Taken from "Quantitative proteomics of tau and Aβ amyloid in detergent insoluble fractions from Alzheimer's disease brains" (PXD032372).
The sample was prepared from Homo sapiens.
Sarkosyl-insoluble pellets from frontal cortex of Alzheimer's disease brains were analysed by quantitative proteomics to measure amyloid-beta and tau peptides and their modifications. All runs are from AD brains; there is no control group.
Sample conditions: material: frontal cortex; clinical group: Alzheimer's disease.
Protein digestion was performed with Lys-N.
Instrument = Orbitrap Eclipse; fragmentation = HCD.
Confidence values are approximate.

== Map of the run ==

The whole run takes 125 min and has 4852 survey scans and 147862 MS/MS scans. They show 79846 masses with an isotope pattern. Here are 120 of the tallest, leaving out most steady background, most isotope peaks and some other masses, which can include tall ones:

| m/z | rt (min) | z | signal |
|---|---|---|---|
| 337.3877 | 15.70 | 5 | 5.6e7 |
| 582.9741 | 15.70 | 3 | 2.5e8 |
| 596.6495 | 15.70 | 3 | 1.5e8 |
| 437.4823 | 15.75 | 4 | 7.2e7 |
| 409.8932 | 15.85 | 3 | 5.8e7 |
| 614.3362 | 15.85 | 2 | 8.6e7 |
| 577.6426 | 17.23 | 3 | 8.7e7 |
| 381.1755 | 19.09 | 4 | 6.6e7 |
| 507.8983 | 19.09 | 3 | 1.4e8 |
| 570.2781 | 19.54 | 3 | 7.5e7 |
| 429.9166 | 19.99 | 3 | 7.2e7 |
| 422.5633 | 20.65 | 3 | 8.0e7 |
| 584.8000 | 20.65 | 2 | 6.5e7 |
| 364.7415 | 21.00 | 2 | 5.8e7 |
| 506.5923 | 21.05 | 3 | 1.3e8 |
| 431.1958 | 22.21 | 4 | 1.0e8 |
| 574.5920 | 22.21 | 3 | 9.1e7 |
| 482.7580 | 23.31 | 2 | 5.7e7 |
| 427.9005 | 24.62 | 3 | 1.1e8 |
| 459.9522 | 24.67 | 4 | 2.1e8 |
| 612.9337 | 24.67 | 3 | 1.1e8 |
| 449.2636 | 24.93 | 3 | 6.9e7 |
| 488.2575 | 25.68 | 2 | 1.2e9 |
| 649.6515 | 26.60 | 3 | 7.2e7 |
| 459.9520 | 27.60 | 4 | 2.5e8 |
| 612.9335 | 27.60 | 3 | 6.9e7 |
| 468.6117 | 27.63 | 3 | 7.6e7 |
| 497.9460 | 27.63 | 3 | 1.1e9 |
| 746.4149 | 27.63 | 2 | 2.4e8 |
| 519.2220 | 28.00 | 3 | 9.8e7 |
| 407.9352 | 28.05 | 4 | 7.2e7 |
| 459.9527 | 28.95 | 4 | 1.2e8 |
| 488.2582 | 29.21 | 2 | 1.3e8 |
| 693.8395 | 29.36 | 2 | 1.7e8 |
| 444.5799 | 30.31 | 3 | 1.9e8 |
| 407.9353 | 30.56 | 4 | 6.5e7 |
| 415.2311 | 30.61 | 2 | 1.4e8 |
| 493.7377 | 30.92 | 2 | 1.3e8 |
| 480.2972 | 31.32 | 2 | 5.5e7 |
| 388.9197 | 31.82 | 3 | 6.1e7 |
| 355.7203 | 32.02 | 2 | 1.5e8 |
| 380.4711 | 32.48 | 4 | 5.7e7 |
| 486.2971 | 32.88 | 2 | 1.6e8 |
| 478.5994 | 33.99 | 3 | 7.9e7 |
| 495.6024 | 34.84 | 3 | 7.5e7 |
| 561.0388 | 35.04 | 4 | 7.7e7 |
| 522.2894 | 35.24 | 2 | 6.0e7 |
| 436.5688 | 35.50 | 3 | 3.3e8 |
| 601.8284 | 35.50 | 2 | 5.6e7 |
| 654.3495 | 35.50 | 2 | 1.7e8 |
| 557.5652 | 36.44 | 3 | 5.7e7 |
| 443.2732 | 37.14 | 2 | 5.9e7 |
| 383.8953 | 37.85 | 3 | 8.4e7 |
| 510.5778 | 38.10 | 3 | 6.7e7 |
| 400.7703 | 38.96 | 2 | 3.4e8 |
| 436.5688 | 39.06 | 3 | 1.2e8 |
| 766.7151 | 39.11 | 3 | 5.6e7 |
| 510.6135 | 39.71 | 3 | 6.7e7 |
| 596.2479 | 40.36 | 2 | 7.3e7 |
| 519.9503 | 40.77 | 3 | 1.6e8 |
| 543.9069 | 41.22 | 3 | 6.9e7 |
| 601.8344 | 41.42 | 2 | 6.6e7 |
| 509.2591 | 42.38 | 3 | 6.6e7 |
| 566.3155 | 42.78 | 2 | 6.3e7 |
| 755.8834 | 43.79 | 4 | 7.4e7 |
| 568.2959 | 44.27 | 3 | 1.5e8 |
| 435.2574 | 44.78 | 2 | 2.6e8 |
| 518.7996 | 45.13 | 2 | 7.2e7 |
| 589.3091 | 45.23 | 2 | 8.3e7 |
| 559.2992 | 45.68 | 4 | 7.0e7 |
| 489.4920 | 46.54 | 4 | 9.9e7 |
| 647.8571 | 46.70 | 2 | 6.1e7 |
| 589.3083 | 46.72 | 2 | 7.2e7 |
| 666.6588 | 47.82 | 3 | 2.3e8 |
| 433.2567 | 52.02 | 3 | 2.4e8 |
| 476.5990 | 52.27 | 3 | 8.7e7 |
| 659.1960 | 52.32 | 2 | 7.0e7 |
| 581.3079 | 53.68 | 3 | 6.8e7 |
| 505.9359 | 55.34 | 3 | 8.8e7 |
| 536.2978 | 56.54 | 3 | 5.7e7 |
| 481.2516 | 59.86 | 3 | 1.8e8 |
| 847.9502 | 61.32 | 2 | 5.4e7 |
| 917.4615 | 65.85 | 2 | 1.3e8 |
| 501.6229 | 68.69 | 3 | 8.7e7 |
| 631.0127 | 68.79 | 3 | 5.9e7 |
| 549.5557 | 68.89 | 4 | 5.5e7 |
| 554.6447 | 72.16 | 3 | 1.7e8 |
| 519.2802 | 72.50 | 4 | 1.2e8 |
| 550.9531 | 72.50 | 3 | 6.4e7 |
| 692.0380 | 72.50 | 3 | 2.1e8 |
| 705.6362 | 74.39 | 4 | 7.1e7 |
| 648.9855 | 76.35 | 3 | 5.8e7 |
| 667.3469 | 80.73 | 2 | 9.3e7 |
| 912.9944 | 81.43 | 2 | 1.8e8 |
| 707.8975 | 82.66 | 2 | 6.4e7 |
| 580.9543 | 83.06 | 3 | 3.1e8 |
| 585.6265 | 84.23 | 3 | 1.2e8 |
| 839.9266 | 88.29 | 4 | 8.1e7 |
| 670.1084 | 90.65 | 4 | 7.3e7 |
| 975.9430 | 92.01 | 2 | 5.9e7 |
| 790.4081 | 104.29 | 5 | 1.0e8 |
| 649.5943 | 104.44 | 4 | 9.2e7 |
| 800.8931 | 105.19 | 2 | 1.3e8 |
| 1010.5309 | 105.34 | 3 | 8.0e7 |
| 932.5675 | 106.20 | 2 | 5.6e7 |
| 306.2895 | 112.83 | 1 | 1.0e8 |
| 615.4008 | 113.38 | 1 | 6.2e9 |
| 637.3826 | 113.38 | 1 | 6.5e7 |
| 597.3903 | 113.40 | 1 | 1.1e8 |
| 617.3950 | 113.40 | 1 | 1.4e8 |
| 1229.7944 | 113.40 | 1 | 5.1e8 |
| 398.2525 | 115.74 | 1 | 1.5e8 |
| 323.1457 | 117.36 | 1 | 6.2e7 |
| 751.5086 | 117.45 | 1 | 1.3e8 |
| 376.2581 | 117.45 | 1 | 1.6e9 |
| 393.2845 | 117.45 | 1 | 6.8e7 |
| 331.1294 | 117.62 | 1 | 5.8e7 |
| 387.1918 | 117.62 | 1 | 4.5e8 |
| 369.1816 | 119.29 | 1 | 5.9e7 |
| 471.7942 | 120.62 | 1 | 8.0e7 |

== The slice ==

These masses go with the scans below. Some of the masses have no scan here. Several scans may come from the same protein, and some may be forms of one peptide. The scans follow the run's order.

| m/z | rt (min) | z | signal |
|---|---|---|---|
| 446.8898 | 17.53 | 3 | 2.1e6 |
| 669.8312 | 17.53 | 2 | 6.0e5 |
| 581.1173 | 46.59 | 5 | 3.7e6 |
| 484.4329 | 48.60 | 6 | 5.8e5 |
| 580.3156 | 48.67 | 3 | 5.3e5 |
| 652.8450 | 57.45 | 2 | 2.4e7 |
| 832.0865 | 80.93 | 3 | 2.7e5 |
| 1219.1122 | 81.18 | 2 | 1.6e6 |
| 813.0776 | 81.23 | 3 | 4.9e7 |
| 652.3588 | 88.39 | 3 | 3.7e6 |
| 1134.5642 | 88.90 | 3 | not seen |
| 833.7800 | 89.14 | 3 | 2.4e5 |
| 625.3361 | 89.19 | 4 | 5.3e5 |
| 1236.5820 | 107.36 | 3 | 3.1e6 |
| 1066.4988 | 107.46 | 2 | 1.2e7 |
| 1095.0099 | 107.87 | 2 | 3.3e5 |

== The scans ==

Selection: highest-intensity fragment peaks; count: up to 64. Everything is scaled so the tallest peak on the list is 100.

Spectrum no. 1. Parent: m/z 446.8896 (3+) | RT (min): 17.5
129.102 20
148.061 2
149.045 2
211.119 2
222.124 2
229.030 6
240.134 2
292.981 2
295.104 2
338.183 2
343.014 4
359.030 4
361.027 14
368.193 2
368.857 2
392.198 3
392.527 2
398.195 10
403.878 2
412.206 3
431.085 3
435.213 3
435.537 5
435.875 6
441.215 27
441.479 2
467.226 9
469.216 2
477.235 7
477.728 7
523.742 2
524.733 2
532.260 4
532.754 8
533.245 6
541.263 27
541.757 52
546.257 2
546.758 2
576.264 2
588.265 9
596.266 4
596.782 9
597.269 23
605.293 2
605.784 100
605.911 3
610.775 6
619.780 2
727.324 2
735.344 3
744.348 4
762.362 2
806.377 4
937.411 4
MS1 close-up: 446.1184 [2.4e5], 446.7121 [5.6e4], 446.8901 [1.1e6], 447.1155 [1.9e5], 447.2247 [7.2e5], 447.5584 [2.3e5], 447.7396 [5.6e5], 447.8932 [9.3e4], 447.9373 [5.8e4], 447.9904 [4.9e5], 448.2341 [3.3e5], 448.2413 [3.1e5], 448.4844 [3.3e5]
Interpretation: KQQMAREYRE
Certainty: high, 99%
What each peak is:
y1	148.06
b2-NH3	240.13
b3-NH3	368.19
y6 2+	412.21
precursor-NH3 3+	441.22
y3	467.23
y7-NH3 2+	469.22
y7 2+	477.73
y8-H2O 2+	532.75
y8-NH3 2+	533.25
y8 2+	541.76
y4	596.27
y9-H2O 2+	596.78
y9-NH3 2+	597.27
y9 2+	605.78
y5-NH3	735.34
y6-NH3	806.38
y7-NH3	937.41

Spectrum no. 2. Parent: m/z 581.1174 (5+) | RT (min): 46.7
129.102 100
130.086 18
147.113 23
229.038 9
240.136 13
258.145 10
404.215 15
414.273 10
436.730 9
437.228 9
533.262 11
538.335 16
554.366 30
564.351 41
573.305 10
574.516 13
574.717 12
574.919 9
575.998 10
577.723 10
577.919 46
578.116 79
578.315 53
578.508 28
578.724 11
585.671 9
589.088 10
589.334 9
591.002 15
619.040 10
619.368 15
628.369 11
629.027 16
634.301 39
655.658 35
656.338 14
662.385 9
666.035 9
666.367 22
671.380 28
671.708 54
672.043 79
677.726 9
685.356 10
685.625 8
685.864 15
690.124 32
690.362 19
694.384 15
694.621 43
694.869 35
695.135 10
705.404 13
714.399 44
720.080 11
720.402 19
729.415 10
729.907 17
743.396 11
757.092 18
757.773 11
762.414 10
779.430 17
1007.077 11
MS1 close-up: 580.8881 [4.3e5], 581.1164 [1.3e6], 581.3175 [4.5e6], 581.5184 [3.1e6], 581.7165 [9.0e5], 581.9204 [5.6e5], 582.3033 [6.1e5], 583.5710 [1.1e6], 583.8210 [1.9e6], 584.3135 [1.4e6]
Interpretation: KNVVGARRSSWRVVSSIEQKTEGAEK
Certainty: low, 60%
What each peak is:
y1-H2O	129.10
y1-NH3	130.09
y1	147.11
y2-H2O	258.15
y4	404.22
y8-H2O 2+	436.73
y8-NH3 2+	437.23
y5	533.26
precursor-NH3 5+	577.72
b17 3+	628.37
y6	634.30
b18 3+	671.38
b18 3+ iso1	671.71
b18 3+ iso2	672.04

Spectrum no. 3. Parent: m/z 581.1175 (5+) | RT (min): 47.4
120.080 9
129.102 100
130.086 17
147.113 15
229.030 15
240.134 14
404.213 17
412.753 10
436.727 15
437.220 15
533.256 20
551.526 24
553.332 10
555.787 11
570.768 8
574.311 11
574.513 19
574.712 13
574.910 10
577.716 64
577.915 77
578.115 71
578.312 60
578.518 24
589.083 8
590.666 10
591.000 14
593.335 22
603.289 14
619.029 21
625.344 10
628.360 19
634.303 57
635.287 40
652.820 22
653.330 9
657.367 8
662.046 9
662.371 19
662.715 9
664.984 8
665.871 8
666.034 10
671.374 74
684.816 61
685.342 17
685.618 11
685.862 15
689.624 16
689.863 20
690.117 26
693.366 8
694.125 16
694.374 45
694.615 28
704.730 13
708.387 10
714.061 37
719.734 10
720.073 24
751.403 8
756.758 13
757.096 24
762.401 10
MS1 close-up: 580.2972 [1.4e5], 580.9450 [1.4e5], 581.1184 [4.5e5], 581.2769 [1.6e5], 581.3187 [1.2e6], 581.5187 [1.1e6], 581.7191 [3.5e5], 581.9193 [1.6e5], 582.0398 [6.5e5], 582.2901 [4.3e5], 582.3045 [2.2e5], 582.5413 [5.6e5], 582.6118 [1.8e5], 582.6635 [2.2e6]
Interpretation: KNVVGARRSSWRVVSSIEQKTEGAEK
Certainty: fairly high, 90%
What each peak is:
y1-H2O	129.10
y1-NH3	130.09
y1	147.11
y4	404.21
y8-H2O 2+	436.73
y8-NH3 2+	437.22
y5	533.26
precursor-NH3 5+	577.72
precursor-NH3 5+ iso1	577.92
precursor-NH3 5+ iso2	578.12
precursor-NH3 5+ iso3	578.31
b16 3+	590.67
b16 3+ iso1	591.00
b17 3+	628.36
y6	634.30
b18 3+	671.37
b19 3+	714.06
b20 3+	756.76
b20 3+ iso1	757.10
y7	762.40

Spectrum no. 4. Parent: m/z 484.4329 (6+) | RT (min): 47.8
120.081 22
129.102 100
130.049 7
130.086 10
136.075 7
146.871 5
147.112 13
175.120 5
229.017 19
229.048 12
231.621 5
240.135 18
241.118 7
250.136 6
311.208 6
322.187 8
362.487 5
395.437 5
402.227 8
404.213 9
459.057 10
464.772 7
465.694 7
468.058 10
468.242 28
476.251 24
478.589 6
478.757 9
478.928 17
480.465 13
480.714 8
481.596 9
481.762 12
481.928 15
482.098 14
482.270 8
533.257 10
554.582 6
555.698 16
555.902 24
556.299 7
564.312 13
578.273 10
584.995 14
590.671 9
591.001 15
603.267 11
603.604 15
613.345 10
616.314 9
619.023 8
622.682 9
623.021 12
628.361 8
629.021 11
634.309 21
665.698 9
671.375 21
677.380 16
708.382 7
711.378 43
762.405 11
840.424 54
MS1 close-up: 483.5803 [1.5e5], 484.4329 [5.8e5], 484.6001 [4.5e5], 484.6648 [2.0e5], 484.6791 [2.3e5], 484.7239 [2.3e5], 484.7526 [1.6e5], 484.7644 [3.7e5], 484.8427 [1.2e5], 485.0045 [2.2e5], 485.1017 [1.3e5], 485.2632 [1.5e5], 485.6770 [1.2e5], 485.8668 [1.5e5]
The same neutral mass as scan 3, in a different charge state and at about the same time. Shared peaks include scan 3's b16 3+, b17 3+, b18 3+, y1, y4, y5, y6 and y7.
Interpretation: KNVVGARRSSWRVVSSIEQKTEGAEK
Certainty: fairly high, 90%
What each peak is:
y1-H2O	129.10
y1-NH3	130.09
y1	147.11
y4	404.21
precursor-NH3 6+	481.60
precursor-NH3 6+ iso1	481.76
precursor-NH3 6+ iso2	481.93
precursor-NH3 6+ iso3	482.10
y5	533.26
b16 3+	590.67
b16 3+ iso1	591.00
b17 3+	628.36
y6	634.31
b18 3+	671.38
y7	762.41

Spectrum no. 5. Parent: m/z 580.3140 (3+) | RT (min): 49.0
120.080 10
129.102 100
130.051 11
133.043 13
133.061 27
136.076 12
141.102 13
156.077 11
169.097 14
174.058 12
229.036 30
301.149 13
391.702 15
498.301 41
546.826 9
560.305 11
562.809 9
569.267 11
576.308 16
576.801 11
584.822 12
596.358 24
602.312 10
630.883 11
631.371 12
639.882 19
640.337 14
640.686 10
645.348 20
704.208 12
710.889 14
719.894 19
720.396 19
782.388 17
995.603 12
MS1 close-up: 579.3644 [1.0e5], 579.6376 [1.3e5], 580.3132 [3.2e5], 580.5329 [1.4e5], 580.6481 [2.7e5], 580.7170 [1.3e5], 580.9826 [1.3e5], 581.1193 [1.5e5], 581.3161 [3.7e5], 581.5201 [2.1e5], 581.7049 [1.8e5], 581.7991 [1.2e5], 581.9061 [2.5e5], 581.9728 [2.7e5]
Interpretation: KALELRGVQPVSC[+57.0215]PAN
Certainty: fairly high, 90%
What each peak is:
imm(C(cam))	133.04
y1	133.06
y3	301.15
b9 2+	498.30
b10 2+	546.83
b11 2+	596.36
b12-H2O 2+	630.88
b12-NH3 2+	631.37
b12 2+	639.88
y12-H2O 2+	640.34
b13-H2O 2+	710.89
b13 2+	719.89
b13 2+ iso1	720.40
b9	995.60

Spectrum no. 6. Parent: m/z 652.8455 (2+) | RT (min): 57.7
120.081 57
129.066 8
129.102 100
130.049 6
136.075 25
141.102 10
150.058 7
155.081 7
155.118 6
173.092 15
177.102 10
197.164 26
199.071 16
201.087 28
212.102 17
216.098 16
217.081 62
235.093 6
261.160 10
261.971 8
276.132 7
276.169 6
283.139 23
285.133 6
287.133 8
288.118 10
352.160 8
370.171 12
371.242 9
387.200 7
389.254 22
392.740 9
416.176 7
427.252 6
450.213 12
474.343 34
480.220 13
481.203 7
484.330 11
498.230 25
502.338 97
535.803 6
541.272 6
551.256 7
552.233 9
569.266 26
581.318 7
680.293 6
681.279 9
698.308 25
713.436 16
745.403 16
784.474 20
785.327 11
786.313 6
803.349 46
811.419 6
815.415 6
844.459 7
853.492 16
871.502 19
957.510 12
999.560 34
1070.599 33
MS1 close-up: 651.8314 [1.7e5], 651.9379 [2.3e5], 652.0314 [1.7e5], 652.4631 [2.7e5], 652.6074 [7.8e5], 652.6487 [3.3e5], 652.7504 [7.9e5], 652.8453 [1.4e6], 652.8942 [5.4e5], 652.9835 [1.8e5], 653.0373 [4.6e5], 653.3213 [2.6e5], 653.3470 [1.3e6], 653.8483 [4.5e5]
Interpretation: KFLIPNASQAES
Certainty: high, 99%
What each peak is:
imm(F)	120.08
int(AE-CO)	173.09
int(AE)	201.09
int(PN)	212.10
int(SQ)	216.10
y2-H2O	217.08
y2	235.09
int(FL)	261.16
b2	276.17
int(PNA)	283.14
int(ASQ)	287.13
y3-H2O	288.12
int(PNAS)	370.17
b3-H2O	371.24
b3	389.25
b7 2+	392.74
y4-H2O	416.18
b8-H2O 2+	427.25
a4	474.34
b4-H2O	484.33
int(PNASQ)	498.23
b4	502.34
b10 2+	535.80
int(PNASQA)	569.27
b6	713.44
b7	784.47
y8	803.35
b8-H2O	853.49
b8	871.50
b9	999.56
b10	1070.60

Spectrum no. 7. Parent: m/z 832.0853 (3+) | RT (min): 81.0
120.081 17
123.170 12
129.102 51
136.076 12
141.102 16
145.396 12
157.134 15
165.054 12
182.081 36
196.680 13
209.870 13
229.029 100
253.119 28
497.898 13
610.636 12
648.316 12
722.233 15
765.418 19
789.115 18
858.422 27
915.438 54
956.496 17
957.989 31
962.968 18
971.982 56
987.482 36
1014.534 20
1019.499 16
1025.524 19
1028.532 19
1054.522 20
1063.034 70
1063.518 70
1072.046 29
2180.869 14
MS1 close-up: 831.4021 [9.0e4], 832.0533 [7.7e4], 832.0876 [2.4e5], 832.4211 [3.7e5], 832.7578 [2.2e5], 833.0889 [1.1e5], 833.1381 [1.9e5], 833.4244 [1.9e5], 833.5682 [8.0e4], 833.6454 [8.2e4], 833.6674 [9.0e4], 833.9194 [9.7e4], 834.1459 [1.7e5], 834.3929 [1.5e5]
Interpretation: KSVTE[+57.0215]QGAELSNEERNLLSVAY
Certainty: very low, 15%
Alternatives: KSVTEQGAE[+57.0215]LSNEERNLLSVAY [very low, 15%]
Localization is not certain.
What each peak is (top candidate):
imm(Y)	136.08
y1	182.08
y2	253.12
b8	858.42
b16 2+	915.44
b17-H2O 2+	962.97
b17 2+	971.98
b9	987.48
b18-H2O 2+	1019.50
b18 2+	1028.53
b19-H2O 2+	1063.03
b19-NH3 2+	1063.52
b19 2+	1072.05

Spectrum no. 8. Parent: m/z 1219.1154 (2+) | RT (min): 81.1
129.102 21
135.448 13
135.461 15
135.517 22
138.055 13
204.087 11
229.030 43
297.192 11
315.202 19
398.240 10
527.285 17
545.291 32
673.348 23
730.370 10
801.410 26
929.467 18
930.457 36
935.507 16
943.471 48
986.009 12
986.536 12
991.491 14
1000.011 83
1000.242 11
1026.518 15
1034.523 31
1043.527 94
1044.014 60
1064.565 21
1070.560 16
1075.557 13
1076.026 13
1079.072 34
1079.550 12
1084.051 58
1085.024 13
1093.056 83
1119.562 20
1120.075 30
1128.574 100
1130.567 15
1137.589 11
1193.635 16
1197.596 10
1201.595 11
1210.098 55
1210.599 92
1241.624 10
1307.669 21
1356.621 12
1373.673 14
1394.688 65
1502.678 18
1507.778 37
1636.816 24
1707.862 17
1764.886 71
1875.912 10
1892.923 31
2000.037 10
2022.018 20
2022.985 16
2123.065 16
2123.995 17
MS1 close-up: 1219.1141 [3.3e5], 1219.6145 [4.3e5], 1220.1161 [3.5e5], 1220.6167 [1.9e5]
Interpretation: KSVTEQGAELSNEERNLLSVAY
Certainty: high, 99%
What each peak is:
b3-H2O	297.19
b3	315.20
b4-H2O	398.24
b5-H2O	527.29
b5	545.29
b6	673.35
b7	730.37
b8	801.41
b9	930.46
b17 2+	943.47
b18-NH3 2+	991.49
b18 2+	1000.01
b10-NH3	1026.52
b19-H2O 2+	1034.52
b10	1043.53
y9	1064.57
b20-H2O 2+	1084.05
b20 2+	1093.06
b21-H2O 2+	1119.56
b21-NH3 2+	1120.08
b21 2+	1128.57
b11	1130.57
y10	1193.64
precursor-H2O 2+	1210.10
precursor-NH3 2+	1210.60
y11	1307.67
b13-NH3	1356.62
b13	1373.67
y12	1394.69
b14	1502.68
y13	1507.78
y14	1636.82
y15	1707.86
y16	1764.89
y17-NH3	1875.91
y17	1892.92
y18	2022.02
y19	2123.07

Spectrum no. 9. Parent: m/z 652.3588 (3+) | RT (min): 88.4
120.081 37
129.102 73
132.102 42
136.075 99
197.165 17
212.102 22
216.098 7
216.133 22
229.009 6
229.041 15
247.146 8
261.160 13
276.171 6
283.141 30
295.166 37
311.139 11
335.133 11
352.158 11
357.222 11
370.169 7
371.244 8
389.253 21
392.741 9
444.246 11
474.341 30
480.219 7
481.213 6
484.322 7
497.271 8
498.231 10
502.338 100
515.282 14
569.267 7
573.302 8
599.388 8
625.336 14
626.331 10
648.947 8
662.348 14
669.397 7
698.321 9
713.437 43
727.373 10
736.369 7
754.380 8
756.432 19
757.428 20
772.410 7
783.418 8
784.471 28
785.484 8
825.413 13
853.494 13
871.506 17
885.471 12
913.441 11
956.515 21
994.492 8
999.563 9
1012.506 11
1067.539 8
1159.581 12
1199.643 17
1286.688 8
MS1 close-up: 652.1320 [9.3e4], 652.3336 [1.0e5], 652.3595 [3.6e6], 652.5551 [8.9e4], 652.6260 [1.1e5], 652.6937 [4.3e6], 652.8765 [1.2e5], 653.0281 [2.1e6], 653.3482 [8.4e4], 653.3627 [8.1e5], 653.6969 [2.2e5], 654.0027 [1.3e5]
Relative to scan 6, this peptide measures about 650.38 Da heavier. The peaks in common include scan 6's b2, b3, b4, b6, b7, b7 2+, b8 and b9. Shifted by that mass: scan 6's y2 to 885.47 (y7 here).
Interpretation: KFLIPNASQAESKVFYL
Certainty: high, 99%
What each peak is:
imm(F)	120.08
y1	132.10
imm(Y)	136.08
int(PN)	212.10
int(SQ)	216.10
int(SK)	216.13
int(VF)	247.15
int(FL)	261.16
b2	276.17
int(PNA)	283.14
y2	295.17
int(FY)	311.14
b6 2+	357.22
b3-H2O	371.24
b3	389.25
b7 2+	392.74
int(ESKV)	444.25
a4	474.34
b4-H2O	484.32
int(PNASQ)	498.23
b4	502.34
int(PNASQA)	569.27
b5	599.39
y5	669.40
b6	713.44
y13 2+	727.37
y6	756.43
b14 2+	757.43
b7	784.47
b8-H2O	853.49
b8	871.51
y7	885.47
y8	956.52
b9	999.56
y9-NH3	1067.54
b11	1199.64
b12	1286.69

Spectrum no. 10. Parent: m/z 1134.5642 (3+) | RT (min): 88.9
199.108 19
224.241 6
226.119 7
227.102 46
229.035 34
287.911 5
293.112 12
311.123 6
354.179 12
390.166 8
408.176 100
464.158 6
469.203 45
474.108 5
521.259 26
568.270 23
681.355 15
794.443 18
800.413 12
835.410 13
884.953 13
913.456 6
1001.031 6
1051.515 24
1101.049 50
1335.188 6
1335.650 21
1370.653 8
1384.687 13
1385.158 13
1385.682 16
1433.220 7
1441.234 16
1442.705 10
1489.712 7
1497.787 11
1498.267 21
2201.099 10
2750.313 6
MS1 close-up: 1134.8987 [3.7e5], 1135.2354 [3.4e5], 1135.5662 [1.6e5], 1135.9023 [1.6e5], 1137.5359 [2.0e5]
Interpretation: KTVEEAAAPREGQGSSAVGFEVPQQDVILPEY
Certainty: fairly high, 90%
What each peak is:
int(PE-CO)	199.11
int(PQ)	226.12
int(PE)	227.10
y2-H2O	293.11
y2	311.12
int(PQQ)	354.18
y3-H2O	390.17
y3	408.18
int(PQQD)	469.20
y4	521.26
int(PQQDV)	568.27
int(PQQDVI)	681.36
b8	800.41
b17 2+	835.41
b18 2+	884.95
b19 2+	913.46
b21 2+	1051.52
b22 2+	1101.05
b27 2+	1384.69
b28 2+	1441.23
b29 2+	1497.79
b22	2201.10
b27-H2O	2750.31

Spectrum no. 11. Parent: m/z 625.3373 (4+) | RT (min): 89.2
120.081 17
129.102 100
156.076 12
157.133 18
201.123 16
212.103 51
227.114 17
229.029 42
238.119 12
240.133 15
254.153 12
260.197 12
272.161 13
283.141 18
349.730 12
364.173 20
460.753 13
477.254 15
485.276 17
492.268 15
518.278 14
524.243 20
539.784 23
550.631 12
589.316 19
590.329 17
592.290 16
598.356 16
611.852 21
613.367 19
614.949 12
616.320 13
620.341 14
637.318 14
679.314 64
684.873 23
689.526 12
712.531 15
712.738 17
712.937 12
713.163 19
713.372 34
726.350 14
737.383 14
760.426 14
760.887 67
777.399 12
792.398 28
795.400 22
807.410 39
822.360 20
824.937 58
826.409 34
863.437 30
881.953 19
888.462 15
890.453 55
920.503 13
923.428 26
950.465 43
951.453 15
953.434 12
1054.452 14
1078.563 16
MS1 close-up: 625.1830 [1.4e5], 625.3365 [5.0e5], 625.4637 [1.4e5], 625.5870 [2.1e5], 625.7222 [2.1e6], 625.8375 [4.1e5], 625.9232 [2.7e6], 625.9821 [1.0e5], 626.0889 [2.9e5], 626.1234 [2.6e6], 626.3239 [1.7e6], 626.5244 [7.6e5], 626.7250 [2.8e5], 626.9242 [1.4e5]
Interpretation: KAVEDGIKVADLELEEGLAEEKL
Certainty: fairly high, 90%
What each peak is:
y2	260.20
y4	518.28
y5	589.32
b12 2+	620.34
b13 2+	684.87
b7	713.37
y8	888.46
b17-NH3 2+	890.45

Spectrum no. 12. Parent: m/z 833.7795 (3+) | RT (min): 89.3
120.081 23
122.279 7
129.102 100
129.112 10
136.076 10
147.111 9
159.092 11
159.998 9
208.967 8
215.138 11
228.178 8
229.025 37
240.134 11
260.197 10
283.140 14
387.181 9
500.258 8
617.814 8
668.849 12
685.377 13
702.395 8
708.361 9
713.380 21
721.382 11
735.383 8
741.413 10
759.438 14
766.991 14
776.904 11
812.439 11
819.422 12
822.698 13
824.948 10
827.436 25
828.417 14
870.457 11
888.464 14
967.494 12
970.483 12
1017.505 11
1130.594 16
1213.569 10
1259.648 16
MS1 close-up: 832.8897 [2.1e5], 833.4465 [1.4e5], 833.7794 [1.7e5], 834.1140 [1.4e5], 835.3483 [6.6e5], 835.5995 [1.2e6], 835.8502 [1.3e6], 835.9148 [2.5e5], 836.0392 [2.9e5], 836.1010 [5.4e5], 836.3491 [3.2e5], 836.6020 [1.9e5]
Interpretation: KAVEDGIKVADLELEEGLAEEKL with an M+1 precursor
Certainty: fairly high, 90%
What each peak is:
y2	260.20
y9-H2O 2+	500.26
y6-NH3	685.38
y6	702.40
b7	713.38
y13-H2O 2+	735.38
b14 2+	741.41
y7	759.44
precursor-H2O 3+	827.44
b16 2+	870.46
y8	888.46
y9	1017.51
y10	1130.59
y11	1259.65

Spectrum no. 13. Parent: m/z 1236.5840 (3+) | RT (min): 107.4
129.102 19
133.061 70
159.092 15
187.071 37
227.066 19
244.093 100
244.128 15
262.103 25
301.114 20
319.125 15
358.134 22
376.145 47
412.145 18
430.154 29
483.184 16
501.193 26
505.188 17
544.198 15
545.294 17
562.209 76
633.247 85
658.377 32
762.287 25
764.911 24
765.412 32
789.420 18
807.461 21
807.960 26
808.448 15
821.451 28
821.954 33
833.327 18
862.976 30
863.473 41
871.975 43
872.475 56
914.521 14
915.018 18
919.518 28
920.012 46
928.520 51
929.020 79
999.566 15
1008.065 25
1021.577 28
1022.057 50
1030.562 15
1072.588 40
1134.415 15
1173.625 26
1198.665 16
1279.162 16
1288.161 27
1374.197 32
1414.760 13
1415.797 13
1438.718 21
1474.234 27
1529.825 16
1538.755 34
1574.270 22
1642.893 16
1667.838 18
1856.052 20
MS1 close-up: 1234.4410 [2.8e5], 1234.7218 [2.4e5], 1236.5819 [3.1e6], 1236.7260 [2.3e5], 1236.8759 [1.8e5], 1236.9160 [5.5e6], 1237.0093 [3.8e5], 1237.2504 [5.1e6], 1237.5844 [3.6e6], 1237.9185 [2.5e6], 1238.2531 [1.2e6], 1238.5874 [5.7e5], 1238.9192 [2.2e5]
Interpretation: KDSTLIMQLLRDNLTLWTSDTQGDEAEAGEGGEN
Certainty: high, 99%
What each peak is:
y1	133.06
imm(W)	159.09
int(GE)	187.07
y2-H2O	244.09
b2	244.13
y2	262.10
y3-H2O	301.11
y3	319.13
y4-H2O	358.13
y4	376.15
int(QGDE)	430.15
y5	505.19
y6-H2O	544.20
b5	545.29
y6	562.21
y7	633.25
b6	658.38
y8	762.29
b13 2+	764.91
b13 2+ iso1	765.41
b7	789.42
b14 2+	821.45
b14 2+ iso1	821.95
y9	833.33
b15-H2O 2+	862.98
b15-NH3 2+	863.47
b15 2+	871.98
b15 2+ iso1	872.48
b16-H2O 2+	919.52
b16-NH3 2+	920.01
b16 2+	928.52
b16 2+ iso1	929.02
b9	1030.56
y12	1134.42
b22-NH3 2+	1279.16
b12	1414.76

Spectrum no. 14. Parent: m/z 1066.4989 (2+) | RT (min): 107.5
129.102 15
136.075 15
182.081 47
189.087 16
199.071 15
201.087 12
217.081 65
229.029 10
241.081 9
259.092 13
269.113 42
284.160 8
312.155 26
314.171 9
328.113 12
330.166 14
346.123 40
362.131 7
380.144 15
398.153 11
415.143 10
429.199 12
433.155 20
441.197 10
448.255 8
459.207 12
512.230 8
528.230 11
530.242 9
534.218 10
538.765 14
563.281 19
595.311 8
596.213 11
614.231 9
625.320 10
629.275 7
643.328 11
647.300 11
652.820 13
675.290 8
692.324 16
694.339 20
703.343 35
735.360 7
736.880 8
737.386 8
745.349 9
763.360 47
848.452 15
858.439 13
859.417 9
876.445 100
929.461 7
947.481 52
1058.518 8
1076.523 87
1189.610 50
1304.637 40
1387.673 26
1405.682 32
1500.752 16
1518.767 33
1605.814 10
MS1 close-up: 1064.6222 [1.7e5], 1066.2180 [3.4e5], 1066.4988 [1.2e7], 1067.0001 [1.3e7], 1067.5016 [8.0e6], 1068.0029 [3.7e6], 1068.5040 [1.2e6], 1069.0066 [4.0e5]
Interpretation: KTAFDEAIAELDTLSEESY
Certainty: high, 99%
What each peak is:
imm(Y)	136.08
y1	182.08
int(DT-CO)	189.09
int(DT-H2O)	199.07
int(EA)	201.09
int(DT)	217.08
int(EE-H2O)	241.08
int(EE)	259.09
y2	269.11
b3-NH3	284.16
int(LDT-H2O)	312.16
int(EAI)	314.17
int(SEE-H2O)	328.11
int(LDT)	330.17
int(SEE)	346.12
y3-H2O	380.14
y3	398.15
int(DEAI)	429.20
int(SEES)	433.16
b4	448.26
int(ELDT)	459.21
b10 2+	538.77
b5	563.28
b11 2+	595.31
y5-H2O	596.21
y5	614.23
b12 2+	652.82
b6	692.32
b13-H2O 2+	694.34
b13 2+	703.34
b7-H2O	745.35
b7	763.36
a8	848.45
b8-H2O	858.44
b8-NH3	859.42
b8	876.45
b9	947.48
b10-H2O	1058.52
b10	1076.52
b11	1189.61
b12	1304.64
b13-H2O	1387.67
b13	1405.68
b14-H2O	1500.75
b14	1518.77

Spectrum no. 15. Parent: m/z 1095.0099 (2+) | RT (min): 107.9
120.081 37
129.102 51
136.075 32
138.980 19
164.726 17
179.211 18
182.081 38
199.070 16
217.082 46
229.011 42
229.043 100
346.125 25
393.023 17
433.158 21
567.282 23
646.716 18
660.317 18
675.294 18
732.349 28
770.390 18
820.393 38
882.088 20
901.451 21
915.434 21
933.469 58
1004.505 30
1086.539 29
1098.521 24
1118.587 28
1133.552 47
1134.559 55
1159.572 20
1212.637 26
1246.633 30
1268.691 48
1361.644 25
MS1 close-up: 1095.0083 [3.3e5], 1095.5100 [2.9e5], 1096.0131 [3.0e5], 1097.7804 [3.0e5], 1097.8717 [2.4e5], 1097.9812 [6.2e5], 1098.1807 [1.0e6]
Interpretation: KTAFD[+57.0215]EAIAELDTLSEESY
Certainty: very low, 20%
Alternatives: KTAFDE[+57.0215]AIAELDTLSEESY [very low, 15%]
Localization is not certain.
What each peak is (top candidate):
imm(F)	120.08
imm(Y)	136.08
y1	182.08
int(SEE)	346.13
int(SEES)	433.16
b10 2+	567.28
b7	820.39
b8	933.47
b9	1004.51
b10	1133.55
b10 iso1	1134.56
b11	1246.63
b12	1361.64

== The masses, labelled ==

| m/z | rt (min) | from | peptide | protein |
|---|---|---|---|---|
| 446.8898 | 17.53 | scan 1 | KQQMAREYRE | YWHAZ |
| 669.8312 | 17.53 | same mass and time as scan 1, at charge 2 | KQQMAREYRE | YWHAZ |
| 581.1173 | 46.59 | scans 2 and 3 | KNVVGARRSSWRVVSSIEQKTEGAEK | YWHAZ |
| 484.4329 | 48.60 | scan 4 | KNVVGARRSSWRVVSSIEQKTEGAEK | YWHAZ |
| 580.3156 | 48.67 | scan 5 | KALELRGVQPVSC[+57.0215]PAN | LAMA2 |
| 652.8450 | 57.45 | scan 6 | KFLIPNASQAES | YWHAZ |
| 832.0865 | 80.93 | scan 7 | KSVTE[+57.0215]QGAELSNEERNLLSVAY (only a guess) | YWHAZ, if the peptide is right |
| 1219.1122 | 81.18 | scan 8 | KSVTEQGAELSNEERNLLSVAY | YWHAZ |
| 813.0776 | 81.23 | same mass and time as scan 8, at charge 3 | KSVTEQGAELSNEERNLLSVAY | YWHAZ |
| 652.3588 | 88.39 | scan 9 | KFLIPNASQAESKVFYL | YWHAZ |
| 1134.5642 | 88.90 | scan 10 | KTVEEAAAPREGQGSSAVGFEVPQQDVILPEY | CAMK4 |
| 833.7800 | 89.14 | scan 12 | KAVEDGIKVADLELEEGLAEEKL with an M+1 precursor | CAMK4 |
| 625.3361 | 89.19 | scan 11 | KAVEDGIKVADLELEEGLAEEKL | CAMK4 |
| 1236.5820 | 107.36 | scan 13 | KDSTLIMQLLRDNLTLWTSDTQGDEAEAGEGGEN | YWHAZ |
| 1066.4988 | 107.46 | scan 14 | KTAFDEAIAELDTLSEESY | YWHAZ |
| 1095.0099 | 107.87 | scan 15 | KTAFD[+57.0215]EAIAELDTLSEESY (only a guess) | YWHAZ, if the peptide is right |

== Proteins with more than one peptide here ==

- Scans 1, 3, 4, 6, 8, 9, 13 and 14: 7 peptides of 14-3-3 protein zeta/delta (YWHAZ, P63104). These scans cover residues 27-84, 103-119 and 193-245 of its 245 residues. Scans 2, 7 and 15 may belong here too.
- Scans 10, 11 and 12: 2 peptides of Calcium/calmodulin-dependent protein kinase type IV (CAMK4, Q16566). These scans cover residues 419-473 of its 473 residues.